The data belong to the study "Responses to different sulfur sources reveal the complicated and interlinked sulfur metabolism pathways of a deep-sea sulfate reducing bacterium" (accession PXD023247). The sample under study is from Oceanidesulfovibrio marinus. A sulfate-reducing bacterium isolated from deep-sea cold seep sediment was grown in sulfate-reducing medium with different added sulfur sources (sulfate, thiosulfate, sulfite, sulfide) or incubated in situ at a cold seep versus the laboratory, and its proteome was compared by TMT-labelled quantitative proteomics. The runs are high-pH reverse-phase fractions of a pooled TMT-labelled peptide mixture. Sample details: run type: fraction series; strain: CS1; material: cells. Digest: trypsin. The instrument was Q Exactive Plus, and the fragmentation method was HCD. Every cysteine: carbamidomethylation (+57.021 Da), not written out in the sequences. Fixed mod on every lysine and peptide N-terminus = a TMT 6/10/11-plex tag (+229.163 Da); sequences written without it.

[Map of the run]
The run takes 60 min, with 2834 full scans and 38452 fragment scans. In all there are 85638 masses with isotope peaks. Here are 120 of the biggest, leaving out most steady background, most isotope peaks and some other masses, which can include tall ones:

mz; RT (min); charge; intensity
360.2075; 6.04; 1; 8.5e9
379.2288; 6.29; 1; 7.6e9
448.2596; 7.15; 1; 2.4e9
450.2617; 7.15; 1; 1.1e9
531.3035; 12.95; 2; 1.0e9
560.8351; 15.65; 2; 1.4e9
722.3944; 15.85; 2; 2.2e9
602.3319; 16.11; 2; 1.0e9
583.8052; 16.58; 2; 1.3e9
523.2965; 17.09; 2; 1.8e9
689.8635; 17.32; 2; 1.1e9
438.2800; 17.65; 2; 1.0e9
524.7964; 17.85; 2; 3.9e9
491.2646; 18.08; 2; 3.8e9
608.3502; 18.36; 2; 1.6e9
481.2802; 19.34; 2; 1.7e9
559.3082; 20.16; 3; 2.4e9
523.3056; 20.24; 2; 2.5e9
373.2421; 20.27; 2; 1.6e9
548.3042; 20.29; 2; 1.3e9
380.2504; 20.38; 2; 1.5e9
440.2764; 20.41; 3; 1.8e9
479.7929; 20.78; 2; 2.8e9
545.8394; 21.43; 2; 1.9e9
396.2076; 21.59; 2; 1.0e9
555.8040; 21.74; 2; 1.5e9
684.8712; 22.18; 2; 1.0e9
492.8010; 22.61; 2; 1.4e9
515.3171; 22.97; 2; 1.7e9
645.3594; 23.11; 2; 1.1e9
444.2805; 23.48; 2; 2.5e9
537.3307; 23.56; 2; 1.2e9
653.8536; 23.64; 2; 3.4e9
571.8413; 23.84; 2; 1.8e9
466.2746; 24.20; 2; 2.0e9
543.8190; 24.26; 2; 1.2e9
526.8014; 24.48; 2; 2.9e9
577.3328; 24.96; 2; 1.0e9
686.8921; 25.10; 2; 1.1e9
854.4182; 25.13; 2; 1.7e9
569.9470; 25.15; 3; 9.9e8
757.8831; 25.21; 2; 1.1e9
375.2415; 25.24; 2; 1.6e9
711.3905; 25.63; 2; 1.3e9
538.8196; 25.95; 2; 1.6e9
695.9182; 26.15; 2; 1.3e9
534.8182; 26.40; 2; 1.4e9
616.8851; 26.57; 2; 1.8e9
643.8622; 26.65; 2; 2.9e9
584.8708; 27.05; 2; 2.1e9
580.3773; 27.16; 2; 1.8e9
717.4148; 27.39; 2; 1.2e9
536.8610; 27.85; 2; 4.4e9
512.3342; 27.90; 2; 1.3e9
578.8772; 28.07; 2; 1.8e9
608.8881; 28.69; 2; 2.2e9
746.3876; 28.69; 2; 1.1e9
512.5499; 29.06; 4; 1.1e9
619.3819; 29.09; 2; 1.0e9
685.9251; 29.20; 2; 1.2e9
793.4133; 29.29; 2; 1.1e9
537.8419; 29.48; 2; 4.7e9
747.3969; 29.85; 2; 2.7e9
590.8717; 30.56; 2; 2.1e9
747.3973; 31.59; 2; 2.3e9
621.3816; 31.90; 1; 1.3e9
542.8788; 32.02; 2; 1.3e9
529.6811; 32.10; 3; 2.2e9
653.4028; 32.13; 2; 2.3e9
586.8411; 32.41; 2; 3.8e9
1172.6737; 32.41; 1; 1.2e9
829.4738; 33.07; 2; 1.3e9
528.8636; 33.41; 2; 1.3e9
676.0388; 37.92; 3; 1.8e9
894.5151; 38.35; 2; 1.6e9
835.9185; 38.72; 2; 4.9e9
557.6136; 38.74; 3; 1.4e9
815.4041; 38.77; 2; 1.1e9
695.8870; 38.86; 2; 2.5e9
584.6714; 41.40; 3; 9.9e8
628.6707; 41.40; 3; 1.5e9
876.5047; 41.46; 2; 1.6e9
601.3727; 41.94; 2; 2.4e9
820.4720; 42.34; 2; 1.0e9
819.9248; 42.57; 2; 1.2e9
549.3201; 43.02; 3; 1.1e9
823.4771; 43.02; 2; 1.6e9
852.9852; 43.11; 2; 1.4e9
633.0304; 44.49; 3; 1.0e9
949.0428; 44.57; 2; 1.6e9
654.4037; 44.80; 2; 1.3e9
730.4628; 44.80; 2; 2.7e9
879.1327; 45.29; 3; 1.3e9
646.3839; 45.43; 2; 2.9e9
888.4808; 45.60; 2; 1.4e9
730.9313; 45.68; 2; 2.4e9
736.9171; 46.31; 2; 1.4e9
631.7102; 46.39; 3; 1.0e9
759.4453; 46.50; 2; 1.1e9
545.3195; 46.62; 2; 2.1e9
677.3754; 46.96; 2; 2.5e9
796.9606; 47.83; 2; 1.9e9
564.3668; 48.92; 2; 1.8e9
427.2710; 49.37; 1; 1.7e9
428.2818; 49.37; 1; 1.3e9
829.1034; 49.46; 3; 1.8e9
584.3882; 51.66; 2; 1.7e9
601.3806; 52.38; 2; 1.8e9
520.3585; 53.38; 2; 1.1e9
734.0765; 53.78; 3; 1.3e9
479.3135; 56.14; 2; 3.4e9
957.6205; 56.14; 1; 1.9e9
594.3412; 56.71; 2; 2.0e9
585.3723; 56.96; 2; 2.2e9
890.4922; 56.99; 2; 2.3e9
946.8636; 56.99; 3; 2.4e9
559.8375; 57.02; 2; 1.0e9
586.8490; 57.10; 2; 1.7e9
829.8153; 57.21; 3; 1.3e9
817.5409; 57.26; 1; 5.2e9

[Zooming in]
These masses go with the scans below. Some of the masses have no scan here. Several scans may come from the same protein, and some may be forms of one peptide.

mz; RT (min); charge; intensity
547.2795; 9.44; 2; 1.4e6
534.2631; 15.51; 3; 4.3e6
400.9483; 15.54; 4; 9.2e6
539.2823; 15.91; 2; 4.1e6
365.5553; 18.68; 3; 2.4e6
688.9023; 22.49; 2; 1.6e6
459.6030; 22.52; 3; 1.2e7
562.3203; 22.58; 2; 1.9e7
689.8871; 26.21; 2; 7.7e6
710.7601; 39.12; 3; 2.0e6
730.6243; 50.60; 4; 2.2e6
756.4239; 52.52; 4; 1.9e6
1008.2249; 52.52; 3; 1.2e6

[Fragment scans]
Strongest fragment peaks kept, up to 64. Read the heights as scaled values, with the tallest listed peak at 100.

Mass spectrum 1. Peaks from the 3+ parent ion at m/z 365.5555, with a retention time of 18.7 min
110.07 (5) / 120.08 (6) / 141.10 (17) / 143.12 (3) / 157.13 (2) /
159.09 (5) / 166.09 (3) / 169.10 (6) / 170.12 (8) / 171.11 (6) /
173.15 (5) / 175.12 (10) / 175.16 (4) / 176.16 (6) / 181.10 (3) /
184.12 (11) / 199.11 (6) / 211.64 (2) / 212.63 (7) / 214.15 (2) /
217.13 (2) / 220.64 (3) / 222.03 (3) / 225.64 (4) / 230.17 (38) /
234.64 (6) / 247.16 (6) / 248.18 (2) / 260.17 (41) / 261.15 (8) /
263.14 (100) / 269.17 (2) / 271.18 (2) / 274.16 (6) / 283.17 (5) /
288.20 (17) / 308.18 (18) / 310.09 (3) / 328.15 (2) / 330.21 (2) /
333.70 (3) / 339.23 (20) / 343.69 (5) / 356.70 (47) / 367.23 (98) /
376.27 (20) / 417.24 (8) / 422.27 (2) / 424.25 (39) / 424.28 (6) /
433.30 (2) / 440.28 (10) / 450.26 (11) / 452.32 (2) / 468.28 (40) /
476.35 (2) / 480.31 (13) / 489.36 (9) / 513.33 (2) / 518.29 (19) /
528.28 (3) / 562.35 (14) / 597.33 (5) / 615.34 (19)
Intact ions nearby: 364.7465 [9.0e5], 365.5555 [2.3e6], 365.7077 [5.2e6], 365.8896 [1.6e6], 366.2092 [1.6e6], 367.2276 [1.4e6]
Possible peptides: {"HLPTEIR": 0.99}
Protein: Sigma-54-dependent Fis family transcriptional regulator (E8L03_02960, A0ABX6NBH8)
Marked peaks:
110.07 (5) [H immonium] / 120.08 (6) [?] / 141.10 (17) [?] / 143.12 (3) [?] / 157.13 (2) [?] /
159.09 (5) [?] / 166.09 (3) [?] / 169.10 (6) [?] / 170.12 (8) [?] / 171.11 (6) [?] /
173.15 (5) [?] / 175.12 (10) [y1] / 175.16 (4) [?] / 176.16 (6) [?] / 181.10 (3) [?] /
184.12 (11) [b1++] / 199.11 (6) [?] / 211.64 (2) [?] / 212.63 (7) [?] / 214.15 (2) [?] /
217.13 (2) [?] / 220.64 (3) [?] / 222.03 (3) [?] / 225.64 (4) [?] / 230.17 (38) [whole tag] /
234.64 (6) [?] / 247.16 (6) [?] / 248.18 (2) [?] / 260.17 (41) [?] / 261.15 (8) [?] /
263.14 (100) [?] / 269.17 (2) [?] / 271.18 (2) [y2-NH3] / 274.16 (6) [?] / 283.17 (5) [?] /
288.20 (17) [y2] / 308.18 (18) [y5++] / 310.09 (3) [?] / 328.15 (2) [int. PTE] / 330.21 (2) [?] /
333.70 (3) [?] / 339.23 (20) [a1] / 343.69 (5) [?] / 356.70 (47) [?] / 367.23 (98) [b1] /
376.27 (20) [?] / 417.24 (8) [y3] / 422.27 (2) [?] / 424.25 (39) [?] / 424.28 (6) [?] /
433.30 (2) [?] / 440.28 (10) [?] / 450.26 (11) [?] / 452.32 (2) [a2] / 468.28 (40) [?] /
476.35 (2) [?] / 480.31 (13) [b2] / 489.36 (9) [?] / 513.33 (2) [?] / 518.29 (19) [y4] /
528.28 (3) [?] / 562.35 (14) [?] / 597.33 (5) [y5-H2O] / 615.34 (19) [y5]

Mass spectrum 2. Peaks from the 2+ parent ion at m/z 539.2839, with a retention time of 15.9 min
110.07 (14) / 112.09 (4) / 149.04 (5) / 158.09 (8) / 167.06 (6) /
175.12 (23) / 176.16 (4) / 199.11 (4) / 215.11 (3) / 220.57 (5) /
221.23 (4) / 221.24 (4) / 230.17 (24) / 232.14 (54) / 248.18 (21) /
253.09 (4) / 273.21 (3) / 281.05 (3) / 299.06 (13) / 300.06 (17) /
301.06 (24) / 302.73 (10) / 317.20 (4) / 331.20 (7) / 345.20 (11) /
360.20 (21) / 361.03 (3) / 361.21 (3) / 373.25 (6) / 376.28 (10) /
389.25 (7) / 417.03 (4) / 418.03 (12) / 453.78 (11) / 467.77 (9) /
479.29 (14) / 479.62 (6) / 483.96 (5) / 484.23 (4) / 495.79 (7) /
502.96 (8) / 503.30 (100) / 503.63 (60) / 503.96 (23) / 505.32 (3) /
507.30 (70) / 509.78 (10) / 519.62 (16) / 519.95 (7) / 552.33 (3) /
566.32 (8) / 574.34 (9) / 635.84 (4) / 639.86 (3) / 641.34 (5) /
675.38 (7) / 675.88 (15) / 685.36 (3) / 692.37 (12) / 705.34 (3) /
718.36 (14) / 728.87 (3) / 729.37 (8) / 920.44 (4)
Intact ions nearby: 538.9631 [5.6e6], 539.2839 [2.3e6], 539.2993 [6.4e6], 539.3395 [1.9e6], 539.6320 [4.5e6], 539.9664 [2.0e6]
Possible peptides: {"MLEDQGR": 0.98}
Protein: RsmB/NOP family class I SAM-dependent RNA methyltransferase (E8L03_15225, A0ABX6NI16)
Marked peaks:
110.07 (14) [?] / 112.09 (4) [R-NH3 immonium] / 149.04 (5) [?] / 158.09 (8) [y1-NH3] / 167.06 (6) [?] /
175.12 (23) [y1] / 176.16 (4) [?] / 199.11 (4) [?] / 215.11 (3) [y2-NH3] / 220.57 (5) [?] /
221.23 (4) [?] / 221.24 (4) [?] / 230.17 (24) [whole tag] / 232.14 (54) [y2] / 248.18 (21) [?] /
253.09 (4) [?] / 273.21 (3) [?] / 281.05 (3) [?] / 299.06 (13) [?] / 300.06 (17) [?] /
301.06 (24) [?] / 302.73 (10) [?] / 317.20 (4) [?] / 331.20 (7) [?] / 345.20 (11) [?] /
360.20 (21) [y3] / 361.03 (3) [?] / 361.21 (3) [b1] / 373.25 (6) [?] / 376.28 (10) [?] /
389.25 (7) [?] / 417.03 (4) [?] / 418.03 (12) [?] / 453.78 (11) [?] / 467.77 (9) [?] /
479.29 (14) [?] / 479.62 (6) [?] / 483.96 (5) [?] / 484.23 (4) [?] / 495.79 (7) [?] /
502.96 (8) [?] / 503.30 (100) [?] / 503.63 (60) [?] / 503.96 (23) [?] / 505.32 (3) [?] /
507.30 (70) [?] / 509.78 (10) [?] / 519.62 (16) [?] / 519.95 (7) [?] / 552.33 (3) [?] /
566.32 (8) [?] / 574.34 (9) [?] / 635.84 (4) [?] / 639.86 (3) [?] / 641.34 (5) [?] /
675.38 (7) [?] / 675.88 (15) [?] / 685.36 (3) [?] / 692.37 (12) [?] / 705.34 (3) [?] /
718.36 (14) [b4] / 728.87 (3) [?] / 729.37 (8) [?] / 920.44 (4) [?]

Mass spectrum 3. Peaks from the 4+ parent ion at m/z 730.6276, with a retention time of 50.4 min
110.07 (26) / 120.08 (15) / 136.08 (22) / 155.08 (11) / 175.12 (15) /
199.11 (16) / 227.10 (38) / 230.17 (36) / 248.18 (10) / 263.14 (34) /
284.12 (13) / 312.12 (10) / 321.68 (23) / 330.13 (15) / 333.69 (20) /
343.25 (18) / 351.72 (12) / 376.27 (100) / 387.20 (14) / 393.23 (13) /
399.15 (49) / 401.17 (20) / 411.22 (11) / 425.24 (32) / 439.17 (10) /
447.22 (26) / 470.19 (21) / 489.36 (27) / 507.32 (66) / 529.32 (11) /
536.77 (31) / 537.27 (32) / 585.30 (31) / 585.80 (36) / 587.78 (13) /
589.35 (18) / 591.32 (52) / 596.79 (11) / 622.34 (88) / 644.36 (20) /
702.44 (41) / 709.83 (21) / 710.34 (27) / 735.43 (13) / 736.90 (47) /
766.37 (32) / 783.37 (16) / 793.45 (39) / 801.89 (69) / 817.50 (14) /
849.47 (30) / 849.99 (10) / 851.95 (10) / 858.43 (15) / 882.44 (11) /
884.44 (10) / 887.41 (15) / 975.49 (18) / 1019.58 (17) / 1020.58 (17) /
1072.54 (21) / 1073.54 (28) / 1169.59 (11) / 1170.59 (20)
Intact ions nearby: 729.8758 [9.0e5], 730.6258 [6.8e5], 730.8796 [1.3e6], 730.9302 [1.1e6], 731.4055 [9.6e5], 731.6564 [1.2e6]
Possible peptides: {"ALDHAPYDLVLLDVHMPEGNSLDR": 0.20, "LLFSMGYEALARAFHSRYLECR": 0.15}
More than one sequence is compatible with the scan.
Protein: Sigma-54-dependent Fis family transcriptional regulator (E8L03_02960, A0ABX6NBH8), if the peptide is right
Marked peaks, assuming the first:
110.07 (26) [H immonium] / 120.08 (15) [?] / 136.08 (22) [Y immonium] / 155.08 (11) [?] / 175.12 (15) [y1] /
199.11 (16) [?] / 227.10 (38) [?] / 230.17 (36) [whole tag] / 248.18 (10) [?] / 263.14 (34) [?] /
284.12 (13) [?] / 312.12 (10) [?] / 321.68 (23) [?] / 330.13 (15) [?] / 333.69 (20) [b4++] /
343.25 (18) [?] / 351.72 (12) [?] / 376.27 (100) [?] / 387.20 (14) [?] / 393.23 (13) [?] /
399.15 (49) [?] / 401.17 (20) [?] / 411.22 (11) [?] / 425.24 (32) [?] / 439.17 (10) [?] /
447.22 (26) [?] / 470.19 (21) [?] / 489.36 (27) [?] / 507.32 (66) [?] / 529.32 (11) [b3] /
536.77 (31) [?] / 537.27 (32) [?] / 585.30 (31) [?] / 585.80 (36) [?] / 587.78 (13) [?] /
589.35 (18) [?] / 591.32 (52) [?] / 596.79 (11) [?] / 622.34 (88) [?] / 644.36 (20) [?] /
702.44 (41) [?] / 709.83 (21) [?] / 710.34 (27) [?] / 735.43 (13) [?] / 736.90 (47) [?] /
766.37 (32) [?] / 783.37 (16) [?] / 793.45 (39) [?] / 801.89 (69) [?] / 817.50 (14) [?] /
849.47 (30) [?] / 849.99 (10) [?] / 851.95 (10) [?] / 858.43 (15) [?] / 882.44 (11) [?] /
884.44 (10) [?] / 887.41 (15) [y8] / 975.49 (18) [?] / 1019.58 (17) [?] / 1020.58 (17) [?] /
1072.54 (21) [?] / 1073.54 (28) [?] / 1169.59 (11) [?] / 1170.59 (20) [?]

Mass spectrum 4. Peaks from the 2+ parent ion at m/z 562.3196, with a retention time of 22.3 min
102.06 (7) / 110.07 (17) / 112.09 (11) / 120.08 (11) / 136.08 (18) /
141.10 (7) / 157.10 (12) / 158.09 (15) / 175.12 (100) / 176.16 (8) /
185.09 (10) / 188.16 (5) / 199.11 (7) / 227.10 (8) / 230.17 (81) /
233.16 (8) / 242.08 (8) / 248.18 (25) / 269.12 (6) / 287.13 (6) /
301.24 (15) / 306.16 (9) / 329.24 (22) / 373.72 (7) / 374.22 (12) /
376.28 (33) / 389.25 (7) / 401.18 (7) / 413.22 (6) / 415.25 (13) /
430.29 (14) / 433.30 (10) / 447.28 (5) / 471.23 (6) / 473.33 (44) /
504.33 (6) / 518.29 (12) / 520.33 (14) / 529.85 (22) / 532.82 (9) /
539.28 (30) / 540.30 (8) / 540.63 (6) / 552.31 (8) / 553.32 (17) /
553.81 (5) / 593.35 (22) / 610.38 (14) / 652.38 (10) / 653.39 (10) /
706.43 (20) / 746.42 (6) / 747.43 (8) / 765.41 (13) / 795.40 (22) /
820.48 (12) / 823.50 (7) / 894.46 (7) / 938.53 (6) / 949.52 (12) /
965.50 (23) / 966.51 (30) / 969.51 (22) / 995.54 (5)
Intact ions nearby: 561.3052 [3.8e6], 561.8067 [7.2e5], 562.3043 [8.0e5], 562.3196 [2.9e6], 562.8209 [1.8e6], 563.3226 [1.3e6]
Possible peptides: {"VTYLNER": 0.99}
Protein: HTH-type transcriptional regulatory protein TyrR (E8L03_12690, A0ABX6NKX0)
Marked peaks:
102.06 (7) [E immonium] / 110.07 (17) [?] / 112.09 (11) [R-NH3 immonium] / 120.08 (11) [?] / 136.08 (18) [Y immonium] /
141.10 (7) [?] / 157.10 (12) [?] / 158.09 (15) [y1-NH3] / 175.12 (100) [y1] / 176.16 (8) [?] /
185.09 (10) [?] / 188.16 (5) [?] / 199.11 (7) [?] / 227.10 (8) [?] / 230.17 (81) [whole tag] /
233.16 (8) [?] / 242.08 (8) [?] / 248.18 (25) [?] / 269.12 (6) [?] / 287.13 (6) [y2-NH3] /
301.24 (15) [a1] / 306.16 (9) [?] / 329.24 (22) [b1] / 373.72 (7) [?] / 374.22 (12) [?] /
376.28 (33) [?] / 389.25 (7) [?] / 401.18 (7) [y3-NH3] / 413.22 (6) [?] / 415.25 (13) [?] /
430.29 (14) [b2] / 433.30 (10) [?] / 447.28 (5) [?] / 471.23 (6) [?] / 473.33 (44) [?] /
504.33 (6) [?] / 518.29 (12) [?] / 520.33 (14) [?] / 529.85 (22) [?] / 532.82 (9) [?] /
539.28 (30) [?] / 540.30 (8) [?] / 540.63 (6) [?] / 552.31 (8) [?] / 553.32 (17) [parent-H2O++] /
553.81 (5) [parent-NH3++] / 593.35 (22) [b3] / 610.38 (14) [?] / 652.38 (10) [?] / 653.39 (10) [?] /
706.43 (20) [b4] / 746.42 (6) [?] / 747.43 (8) [?] / 765.41 (13) [?] / 795.40 (22) [y6] /
820.48 (12) [b5] / 823.50 (7) [?] / 894.46 (7) [?] / 938.53 (6) [?] / 949.52 (12) [b6] /
965.50 (23) [?] / 966.51 (30) [?] / 969.51 (22) [?] / 995.54 (5) [?]

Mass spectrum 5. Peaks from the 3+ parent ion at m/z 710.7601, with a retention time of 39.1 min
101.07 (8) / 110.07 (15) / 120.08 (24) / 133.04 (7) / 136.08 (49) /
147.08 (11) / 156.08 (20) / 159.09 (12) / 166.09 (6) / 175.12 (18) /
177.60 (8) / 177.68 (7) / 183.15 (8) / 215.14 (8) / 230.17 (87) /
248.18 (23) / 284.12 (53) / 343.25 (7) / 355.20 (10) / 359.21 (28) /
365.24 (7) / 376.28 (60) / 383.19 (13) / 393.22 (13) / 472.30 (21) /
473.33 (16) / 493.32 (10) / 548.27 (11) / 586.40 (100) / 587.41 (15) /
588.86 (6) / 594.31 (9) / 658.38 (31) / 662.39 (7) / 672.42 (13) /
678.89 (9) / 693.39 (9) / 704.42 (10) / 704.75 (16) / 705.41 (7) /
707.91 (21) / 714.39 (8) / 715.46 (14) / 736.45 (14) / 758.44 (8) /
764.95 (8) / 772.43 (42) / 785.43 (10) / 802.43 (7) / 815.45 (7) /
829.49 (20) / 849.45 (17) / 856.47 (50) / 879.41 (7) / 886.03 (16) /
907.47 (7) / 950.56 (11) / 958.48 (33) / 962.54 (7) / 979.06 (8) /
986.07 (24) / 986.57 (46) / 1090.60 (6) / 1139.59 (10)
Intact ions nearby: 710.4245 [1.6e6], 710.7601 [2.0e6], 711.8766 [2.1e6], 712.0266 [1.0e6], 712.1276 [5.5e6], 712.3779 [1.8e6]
Possible peptides: {"ELWQGDKVEPLK picked at isotope +1": 0.98}
Protein: RsmB/NOP family class I SAM-dependent RNA methyltransferase (E8L03_15225, A0ABX6NI16)
Marked peaks:
101.07 (8) [Q immonium] / 110.07 (15) [?] / 120.08 (24) [?] / 133.04 (7) [?] / 136.08 (49) [?] /
147.08 (11) [?] / 156.08 (20) [?] / 159.09 (12) [W immonium] / 166.09 (6) [?] / 175.12 (18) [?] /
177.60 (8) [?] / 177.68 (7) [?] / 183.15 (8) [?] / 215.14 (8) [?] / 230.17 (87) [whole tag] /
248.18 (23) [?] / 284.12 (53) [?] / 343.25 (7) [?] / 355.20 (10) [?] / 359.21 (28) [b1] /
365.24 (7) [?] / 376.28 (60) [y1] / 383.19 (13) [?] / 393.22 (13) [?] / 472.30 (21) [b2] /
473.33 (16) [?] / 493.32 (10) [?] / 548.27 (11) [?] / 586.40 (100) [y6++] / 587.41 (15) [?] /
588.86 (6) [?] / 594.31 (9) [?] / 658.38 (31) [b3] / 662.39 (7) [?] / 672.42 (13) [y8++] /
678.89 (9) [?] / 693.39 (9) [?] / 704.42 (10) [parent-H2O+++] / 704.75 (16) [parent-NH3+++] / 705.41 (7) [?] /
707.91 (21) [b8++] / 714.39 (8) [?] / 715.46 (14) [y4] / 736.45 (14) [y9++] / 758.44 (8) [?] /
764.95 (8) [?] / 772.43 (42) [b9++] / 785.43 (10) [?] / 802.43 (7) [?] / 815.45 (7) [?] /
829.49 (20) [y10++] / 849.45 (17) [?] / 856.47 (50) [?] / 879.41 (7) [?] / 886.03 (16) [y11++] /
907.47 (7) [?] / 950.56 (11) [?] / 958.48 (33) [b6] / 962.54 (7) [?] / 979.06 (8) [?] /
986.07 (24) [?] / 986.57 (46) [?] / 1090.60 (6) [?] / 1139.59 (10) [?]

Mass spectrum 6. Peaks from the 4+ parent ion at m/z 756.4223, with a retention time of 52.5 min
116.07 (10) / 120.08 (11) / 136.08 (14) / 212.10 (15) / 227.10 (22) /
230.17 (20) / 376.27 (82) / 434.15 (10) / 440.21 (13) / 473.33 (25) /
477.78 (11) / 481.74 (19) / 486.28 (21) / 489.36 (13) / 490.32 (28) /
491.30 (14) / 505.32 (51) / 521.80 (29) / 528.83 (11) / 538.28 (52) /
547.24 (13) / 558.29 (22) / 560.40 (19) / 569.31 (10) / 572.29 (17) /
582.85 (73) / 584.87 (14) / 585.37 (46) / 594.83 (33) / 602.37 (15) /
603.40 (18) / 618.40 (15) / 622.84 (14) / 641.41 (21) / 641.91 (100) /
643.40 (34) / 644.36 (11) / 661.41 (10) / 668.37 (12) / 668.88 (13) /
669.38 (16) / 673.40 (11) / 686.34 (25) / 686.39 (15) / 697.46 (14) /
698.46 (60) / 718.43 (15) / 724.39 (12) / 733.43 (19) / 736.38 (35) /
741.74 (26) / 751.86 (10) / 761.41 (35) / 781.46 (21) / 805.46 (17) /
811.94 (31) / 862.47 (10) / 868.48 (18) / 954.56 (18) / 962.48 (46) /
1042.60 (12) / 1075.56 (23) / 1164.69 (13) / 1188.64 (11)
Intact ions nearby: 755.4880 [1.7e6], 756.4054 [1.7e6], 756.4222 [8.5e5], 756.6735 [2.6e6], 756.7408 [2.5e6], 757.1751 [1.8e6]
Possible peptides: {"NASSFPEIIVLTGQGDPIGAEHALK": 0.99}
Protein: Sigma-54-dependent Fis family transcriptional regulator (E8L03_02960, A0ABX6NBH8)
Marked peaks:
116.07 (10) [?] / 120.08 (11) [F immonium] / 136.08 (14) [?] / 212.10 (15) [?] / 227.10 (22) [?] /
230.17 (20) [whole tag] / 376.27 (82) [y1] / 434.15 (10) [?] / 440.21 (13) [?] / 473.33 (25) [?] /
477.78 (11) [y7++] / 481.74 (19) [?] / 486.28 (21) [?] / 489.36 (13) [y2] / 490.32 (28) [?] /
491.30 (14) [?] / 505.32 (51) [?] / 521.80 (29) [?] / 528.83 (11) [?] / 538.28 (52) [?] /
547.24 (13) [?] / 558.29 (22) [?] / 560.40 (19) [y3] / 569.31 (10) [?] / 572.29 (17) [b4-NH3] /
582.85 (73) [y9++] / 584.87 (14) [?] / 585.37 (46) [?] / 594.83 (33) [?] / 602.37 (15) [?] /
603.40 (18) [?] / 618.40 (15) [?] / 622.84 (14) [?] / 641.41 (21) [?] / 641.91 (100) [?] /
643.40 (34) [?] / 644.36 (11) [?] / 661.41 (10) [?] / 668.37 (12) [?] / 668.88 (13) [y11++] /
669.38 (16) [y11++ M+1] / 673.40 (11) [?] / 686.34 (25) [?] / 686.39 (15) [?] / 697.46 (14) [y4] /
698.46 (60) [?] / 718.43 (15) [?] / 724.39 (12) [y12-NH3++] / 733.43 (19) [?] / 736.38 (35) [b5] /
741.74 (26) [?] / 751.86 (10) [?] / 761.41 (35) [y13++] / 781.46 (21) [?] / 805.46 (17) [?] /
811.94 (31) [y14++] / 862.47 (10) [?] / 868.48 (18) [y15++] / 954.56 (18) [y7] / 962.48 (46) [b7] /
1042.60 (12) [?] / 1075.56 (23) [b8] / 1164.69 (13) [y9] / 1188.64 (11) [b9]

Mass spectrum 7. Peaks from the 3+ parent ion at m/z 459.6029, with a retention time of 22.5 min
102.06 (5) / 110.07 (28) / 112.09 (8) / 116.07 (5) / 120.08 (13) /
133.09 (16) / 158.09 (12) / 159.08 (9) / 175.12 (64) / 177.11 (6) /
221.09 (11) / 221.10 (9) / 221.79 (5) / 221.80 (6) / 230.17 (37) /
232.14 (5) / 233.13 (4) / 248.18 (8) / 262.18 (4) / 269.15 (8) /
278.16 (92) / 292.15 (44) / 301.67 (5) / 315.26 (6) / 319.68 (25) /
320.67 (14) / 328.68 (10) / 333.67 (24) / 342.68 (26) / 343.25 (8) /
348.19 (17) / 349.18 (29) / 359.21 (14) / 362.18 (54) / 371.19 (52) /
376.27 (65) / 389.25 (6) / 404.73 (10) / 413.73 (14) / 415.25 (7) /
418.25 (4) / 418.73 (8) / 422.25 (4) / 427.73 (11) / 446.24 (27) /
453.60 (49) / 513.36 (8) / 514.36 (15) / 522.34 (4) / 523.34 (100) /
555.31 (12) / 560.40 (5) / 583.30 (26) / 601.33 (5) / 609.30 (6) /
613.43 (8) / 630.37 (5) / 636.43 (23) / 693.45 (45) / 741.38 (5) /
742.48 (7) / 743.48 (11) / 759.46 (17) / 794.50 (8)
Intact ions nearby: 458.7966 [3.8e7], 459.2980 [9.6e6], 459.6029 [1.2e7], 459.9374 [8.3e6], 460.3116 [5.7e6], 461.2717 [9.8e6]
Possible peptides: {"ESHTGLFK": 0.99}
Protein: Sigma-54-dependent Fis family transcriptional regulator (E8L03_02960, A0ABX6NBH8)
Marked peaks:
102.06 (5) [E immonium] / 110.07 (28) [H immonium] / 112.09 (8) [?] / 116.07 (5) [?] / 120.08 (13) [F immonium] /
133.09 (16) [?] / 158.09 (12) [?] / 159.08 (9) [int. TG] / 175.12 (64) [?] / 177.11 (6) [?] /
221.09 (11) [?] / 221.10 (9) [?] / 221.79 (5) [?] / 221.80 (6) [?] / 230.17 (37) [whole tag] /
232.14 (5) [?] / 233.13 (4) [?] / 248.18 (8) [?] / 262.18 (4) [y2++] / 269.15 (8) [?] /
278.16 (92) [?] / 292.15 (44) [b3++] / 301.67 (5) [?] / 315.26 (6) [?] / 319.68 (25) [?] /
320.67 (14) [?] / 328.68 (10) [?] / 333.67 (24) [b4-H2O++] / 342.68 (26) [b4++] / 343.25 (8) [?] /
348.19 (17) [?] / 349.18 (29) [?] / 359.21 (14) [b1] / 362.18 (54) [b5-H2O++] / 371.19 (52) [b5++] /
376.27 (65) [y1] / 389.25 (6) [?] / 404.73 (10) [?] / 413.73 (14) [?] / 415.25 (7) [?] /
418.25 (4) [a2] / 418.73 (8) [b6-H2O++] / 422.25 (4) [?] / 427.73 (11) [b6++] / 446.24 (27) [b2] /
453.60 (49) [parent-H2O+++] / 513.36 (8) [?] / 514.36 (15) [?] / 522.34 (4) [?] / 523.34 (100) [y2] /
555.31 (12) [a3] / 560.40 (5) [?] / 583.30 (26) [b3] / 601.33 (5) [?] / 609.30 (6) [?] /
613.43 (8) [?] / 630.37 (5) [?] / 636.43 (23) [y3] / 693.45 (45) [y4] / 741.38 (5) [b5] /
742.48 (7) [?] / 743.48 (11) [?] / 759.46 (17) [?] / 794.50 (8) [y5]

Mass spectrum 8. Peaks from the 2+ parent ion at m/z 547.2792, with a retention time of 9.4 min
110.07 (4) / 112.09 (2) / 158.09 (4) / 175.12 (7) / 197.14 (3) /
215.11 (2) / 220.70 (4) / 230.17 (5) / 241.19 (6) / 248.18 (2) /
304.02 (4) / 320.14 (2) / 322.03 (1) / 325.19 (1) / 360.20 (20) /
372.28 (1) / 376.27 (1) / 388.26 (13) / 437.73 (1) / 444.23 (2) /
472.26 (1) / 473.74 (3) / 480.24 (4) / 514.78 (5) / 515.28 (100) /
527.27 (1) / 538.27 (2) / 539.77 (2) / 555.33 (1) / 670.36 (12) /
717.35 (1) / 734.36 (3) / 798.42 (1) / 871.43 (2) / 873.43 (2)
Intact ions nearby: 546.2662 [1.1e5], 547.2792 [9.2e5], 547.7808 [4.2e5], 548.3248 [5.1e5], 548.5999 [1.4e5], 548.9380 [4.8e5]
Against scan 2, the neutral mass is about 15.99 Da heavier. The peaks in common include scan 2's y1 and y3. Moved by the same mass: scan 2's b4 to 734.36.
Possible peptides: {"M[+15.9949]LEDQGR": 0.98}
Protein: RsmB/NOP family class I SAM-dependent RNA methyltransferase (E8L03_15225, A0ABX6NI16)
Marked peaks:
110.07 (4) [?] / 112.09 (2) [R-NH3 immonium] / 158.09 (4) [y1-NH3] / 175.12 (7) [y1] / 197.14 (3) [?] /
215.11 (2) [y2-NH3] / 220.70 (4) [?] / 230.17 (5) [whole tag] / 241.19 (6) [?] / 248.18 (2) [?] /
304.02 (4) [?] / 320.14 (2) [?] / 322.03 (1) [?] / 325.19 (1) [?] / 360.20 (20) [y3] /
372.28 (1) [?] / 376.27 (1) [?] / 388.26 (13) [?] / 437.73 (1) [?] / 444.23 (2) [?] /
472.26 (1) [?] / 473.74 (3) [?] / 480.24 (4) [?] / 514.78 (5) [?] / 515.28 (100) [parent-CH4SO++] /
527.27 (1) [?] / 538.27 (2) [parent-H2O++] / 539.77 (2) [?] / 555.33 (1) [b3-CH4SO] / 670.36 (12) [b4-CH4SO] /
717.35 (1) [y6] / 734.36 (3) [b4] / 798.42 (1) [b5-CH4SO] / 871.43 (2) [?] / 873.43 (2) [?]

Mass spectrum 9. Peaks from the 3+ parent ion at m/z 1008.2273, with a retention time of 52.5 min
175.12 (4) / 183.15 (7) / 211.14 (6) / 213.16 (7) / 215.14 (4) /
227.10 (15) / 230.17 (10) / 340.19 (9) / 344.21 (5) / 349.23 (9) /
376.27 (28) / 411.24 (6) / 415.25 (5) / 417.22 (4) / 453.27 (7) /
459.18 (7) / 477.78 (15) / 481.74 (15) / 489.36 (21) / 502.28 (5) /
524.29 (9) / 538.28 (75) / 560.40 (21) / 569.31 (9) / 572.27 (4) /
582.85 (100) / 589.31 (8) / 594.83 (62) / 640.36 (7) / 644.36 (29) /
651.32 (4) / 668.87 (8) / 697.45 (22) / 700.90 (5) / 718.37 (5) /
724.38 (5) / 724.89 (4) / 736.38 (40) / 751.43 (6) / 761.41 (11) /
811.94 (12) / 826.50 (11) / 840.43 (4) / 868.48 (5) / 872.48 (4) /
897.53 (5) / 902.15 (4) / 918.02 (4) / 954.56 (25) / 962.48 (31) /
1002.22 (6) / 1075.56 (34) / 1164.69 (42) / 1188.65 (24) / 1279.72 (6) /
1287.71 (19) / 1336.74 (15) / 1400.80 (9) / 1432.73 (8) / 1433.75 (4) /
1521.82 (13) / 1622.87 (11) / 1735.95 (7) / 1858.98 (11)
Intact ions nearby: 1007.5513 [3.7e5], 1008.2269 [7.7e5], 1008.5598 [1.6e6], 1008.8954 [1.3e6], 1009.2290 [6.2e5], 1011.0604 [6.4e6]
Same neutral mass as scan 6, in a different charge state and at about the same time. The peaks in common include that scan's y7, y7++, y9, y9++, y11++, y13++, y14++ and y15++.
Possible peptides: {"NASSFPEIIVLTGQGDPIGAEHALK": 0.99}
Protein: Sigma-54-dependent Fis family transcriptional regulator (E8L03_02960, A0ABX6NBH8)
Marked peaks:
175.12 (4) [?] / 183.15 (7) [int. PI-CO] / 211.14 (6) [int. PI] / 213.16 (7) [int. IV] / 215.14 (4) [int. LT] /
227.10 (15) [int. PE] / 230.17 (10) [whole tag] / 340.19 (9) [int. PEI] / 344.21 (5) [b1] / 349.23 (9) [y4++] /
376.27 (28) [y1] / 411.24 (6) [?] / 415.25 (5) [b2] / 417.22 (4) [?] / 453.27 (7) [int. PEII] /
459.18 (7) [?] / 477.78 (15) [y7++] / 481.74 (15) [?] / 489.36 (21) [y2] / 502.28 (5) [b3] /
524.29 (9) [?] / 538.28 (75) [?] / 560.40 (21) [y3] / 569.31 (9) [?] / 572.27 (4) [?] /
582.85 (100) [y9++] / 589.31 (8) [b4] / 594.83 (62) [?] / 640.36 (7) [y10++] / 644.36 (29) [?] /
651.32 (4) [?] / 668.87 (8) [y11++] / 697.45 (22) [y4] / 700.90 (5) [?] / 718.37 (5) [b5-H2O] /
724.38 (5) [?] / 724.89 (4) [?] / 736.38 (40) [b5] / 751.43 (6) [?] / 761.41 (11) [y13++] /
811.94 (12) [y14++] / 826.50 (11) [y5] / 840.43 (4) [?] / 868.48 (5) [y15++] / 872.48 (4) [?] /
897.53 (5) [y6] / 902.15 (4) [?] / 918.02 (4) [y16++] / 954.56 (25) [y7] / 962.48 (31) [b7] /
1002.22 (6) [parent-H2O+++] / 1075.56 (34) [b8] / 1164.69 (42) [y9] / 1188.65 (24) [b9] / 1279.72 (6) [y10] /
1287.71 (19) [b10] / 1336.74 (15) [y11] / 1400.80 (9) [b11] / 1432.73 (8) [?] / 1433.75 (4) [?] /
1521.82 (13) [y13] / 1622.87 (11) [y14] / 1735.95 (7) [y15] / 1858.98 (11) [b16]

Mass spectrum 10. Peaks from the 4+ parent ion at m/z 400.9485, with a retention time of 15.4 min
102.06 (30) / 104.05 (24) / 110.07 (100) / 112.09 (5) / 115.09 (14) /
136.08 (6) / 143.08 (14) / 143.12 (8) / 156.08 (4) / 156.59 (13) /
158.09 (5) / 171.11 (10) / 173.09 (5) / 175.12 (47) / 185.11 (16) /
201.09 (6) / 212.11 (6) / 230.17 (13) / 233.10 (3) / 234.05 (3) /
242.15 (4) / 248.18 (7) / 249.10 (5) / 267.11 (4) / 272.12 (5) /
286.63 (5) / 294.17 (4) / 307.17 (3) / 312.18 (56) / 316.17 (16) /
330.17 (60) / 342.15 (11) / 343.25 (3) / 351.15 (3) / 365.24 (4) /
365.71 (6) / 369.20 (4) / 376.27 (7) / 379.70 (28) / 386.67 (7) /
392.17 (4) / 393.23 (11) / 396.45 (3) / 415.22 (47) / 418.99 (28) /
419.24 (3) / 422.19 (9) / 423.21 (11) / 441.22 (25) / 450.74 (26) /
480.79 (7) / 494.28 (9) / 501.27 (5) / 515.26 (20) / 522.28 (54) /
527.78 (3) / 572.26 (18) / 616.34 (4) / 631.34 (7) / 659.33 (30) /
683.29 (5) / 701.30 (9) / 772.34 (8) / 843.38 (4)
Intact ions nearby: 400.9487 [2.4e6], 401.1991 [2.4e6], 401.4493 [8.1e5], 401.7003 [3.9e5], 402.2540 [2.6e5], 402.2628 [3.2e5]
Possible peptides: {"YEHVAAEMEHR": 0.99}
Protein: MBOAT family protein (DQK91_09135, A0A6P1ZJD3)
Marked peaks:
102.06 (30) [E immonium] / 104.05 (24) [M immonium] / 110.07 (100) [H immonium] / 112.09 (5) [R-NH3 immonium] / 115.09 (14) [int. AA-CO] /
136.08 (6) [Y immonium] / 143.08 (14) [int. AA] / 143.12 (8) [int. VA-CO] / 156.08 (4) [?] / 156.59 (13) [y2++] /
158.09 (5) [y1-NH3] / 171.11 (10) [int. VA] / 173.09 (5) [int. AE-CO] / 175.12 (47) [y1] / 185.11 (16) [?] /
201.09 (6) [int. AE] / 212.11 (6) [y3-H2O++] / 230.17 (13) [whole tag] / 233.10 (3) [?] / 234.05 (3) [?] /
242.15 (4) [int. VAA] / 248.18 (7) [?] / 249.10 (5) [int. EH-H2O] / 267.11 (4) [int. EH] / 272.12 (5) [int. AAE] /
286.63 (5) [y4++] / 294.17 (4) [y2-H2O] / 307.17 (3) [?] / 312.18 (56) [y2] / 316.17 (16) [?] /
330.17 (60) [b3++] / 342.15 (11) [y5-H2O++] / 343.25 (3) [?] / 351.15 (3) [y5++] / 365.24 (4) [a1] /
365.71 (6) [?] / 369.20 (4) [?] / 376.27 (7) [?] / 379.70 (28) [b4++] / 386.67 (7) [y6++] /
392.17 (4) [?] / 393.23 (11) [b1] / 396.45 (3) [parent-H2O++++] / 415.22 (47) [b5++] / 418.99 (28) [?] /
419.24 (3) [?] / 422.19 (9) [y7++] / 423.21 (11) [y3-H2O] / 441.22 (25) [y3] / 450.74 (26) [b6++] /
480.79 (7) [?] / 494.28 (9) [a2] / 501.27 (5) [?] / 515.26 (20) [b7++] / 522.28 (54) [b2] /
527.78 (3) [?] / 572.26 (18) [y4] / 616.34 (4) [?] / 631.34 (7) [a3] / 659.33 (30) [b3] /
683.29 (5) [y5-H2O] / 701.30 (9) [y5] / 772.34 (8) [y6] / 843.38 (4) [y7]

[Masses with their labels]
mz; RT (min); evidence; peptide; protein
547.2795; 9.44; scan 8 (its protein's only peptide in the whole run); M[+15.9949]LEDQGR; RsmB/NOP family class I SAM-dependent RNA methyltransferase (A0ABX6NI16) (rests on one peptide)
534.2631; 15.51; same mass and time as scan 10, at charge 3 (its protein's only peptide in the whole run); YEHVAAEMEHR; MBOAT family protein (A0A6P1ZJD3) (rests on one peptide)
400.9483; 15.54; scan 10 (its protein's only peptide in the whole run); YEHVAAEMEHR; MBOAT family protein (A0A6P1ZJD3) (rests on one peptide)
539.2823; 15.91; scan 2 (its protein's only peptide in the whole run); MLEDQGR; RsmB/NOP family class I SAM-dependent RNA methyltransferase (A0ABX6NI16) (rests on one peptide)
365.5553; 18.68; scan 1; HLPTEIR; Sigma-54-dependent Fis family transcriptional regulator (A0ABX6NBH8)
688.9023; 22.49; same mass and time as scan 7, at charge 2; ESHTGLFK; Sigma-54-dependent Fis family transcriptional regulator (A0ABX6NBH8)
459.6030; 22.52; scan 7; ESHTGLFK; Sigma-54-dependent Fis family transcriptional regulator (A0ABX6NBH8)
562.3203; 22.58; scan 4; VTYLNER; HTH-type transcriptional regulatory protein TyrR (A0ABX6NKX0)
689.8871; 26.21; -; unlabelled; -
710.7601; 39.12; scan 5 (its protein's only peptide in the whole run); ELWQGDKVEPLK picked at isotope +1; RsmB/NOP family class I SAM-dependent RNA methyltransferase (A0ABX6NI16) (rests on one peptide)
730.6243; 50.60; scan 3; ALDHAPYDLVLLDVHMPEGNSLDR (only a guess); Sigma-54-dependent Fis family transcriptional regulator (A0ABX6NBH8), if the peptide is right
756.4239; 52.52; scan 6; NASSFPEIIVLTGQGDPIGAEHALK; Sigma-54-dependent Fis family transcriptional regulator (A0ABX6NBH8)
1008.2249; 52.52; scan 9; NASSFPEIIVLTGQGDPIGAEHALK; Sigma-54-dependent Fis family transcriptional regulator (A0ABX6NBH8)

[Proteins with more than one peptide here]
- Scans 1, 6, 7 and 9: 3 peptides of Sigma-54-dependent Fis family transcriptional regulator (E8L03_02960, A0ABX6NBH8). These scans cover residues 69-93, 219-226 and 378-384 of its 475 residues. Scan 3 may belong here too.
- Scans 2, 5 and 8: 2 peptides of RsmB/NOP family class I SAM-dependent RNA methyltransferase (E8L03_15225, A0ABX6NI16). These scans cover residues 35-41 and 207-218 of its 464 residues.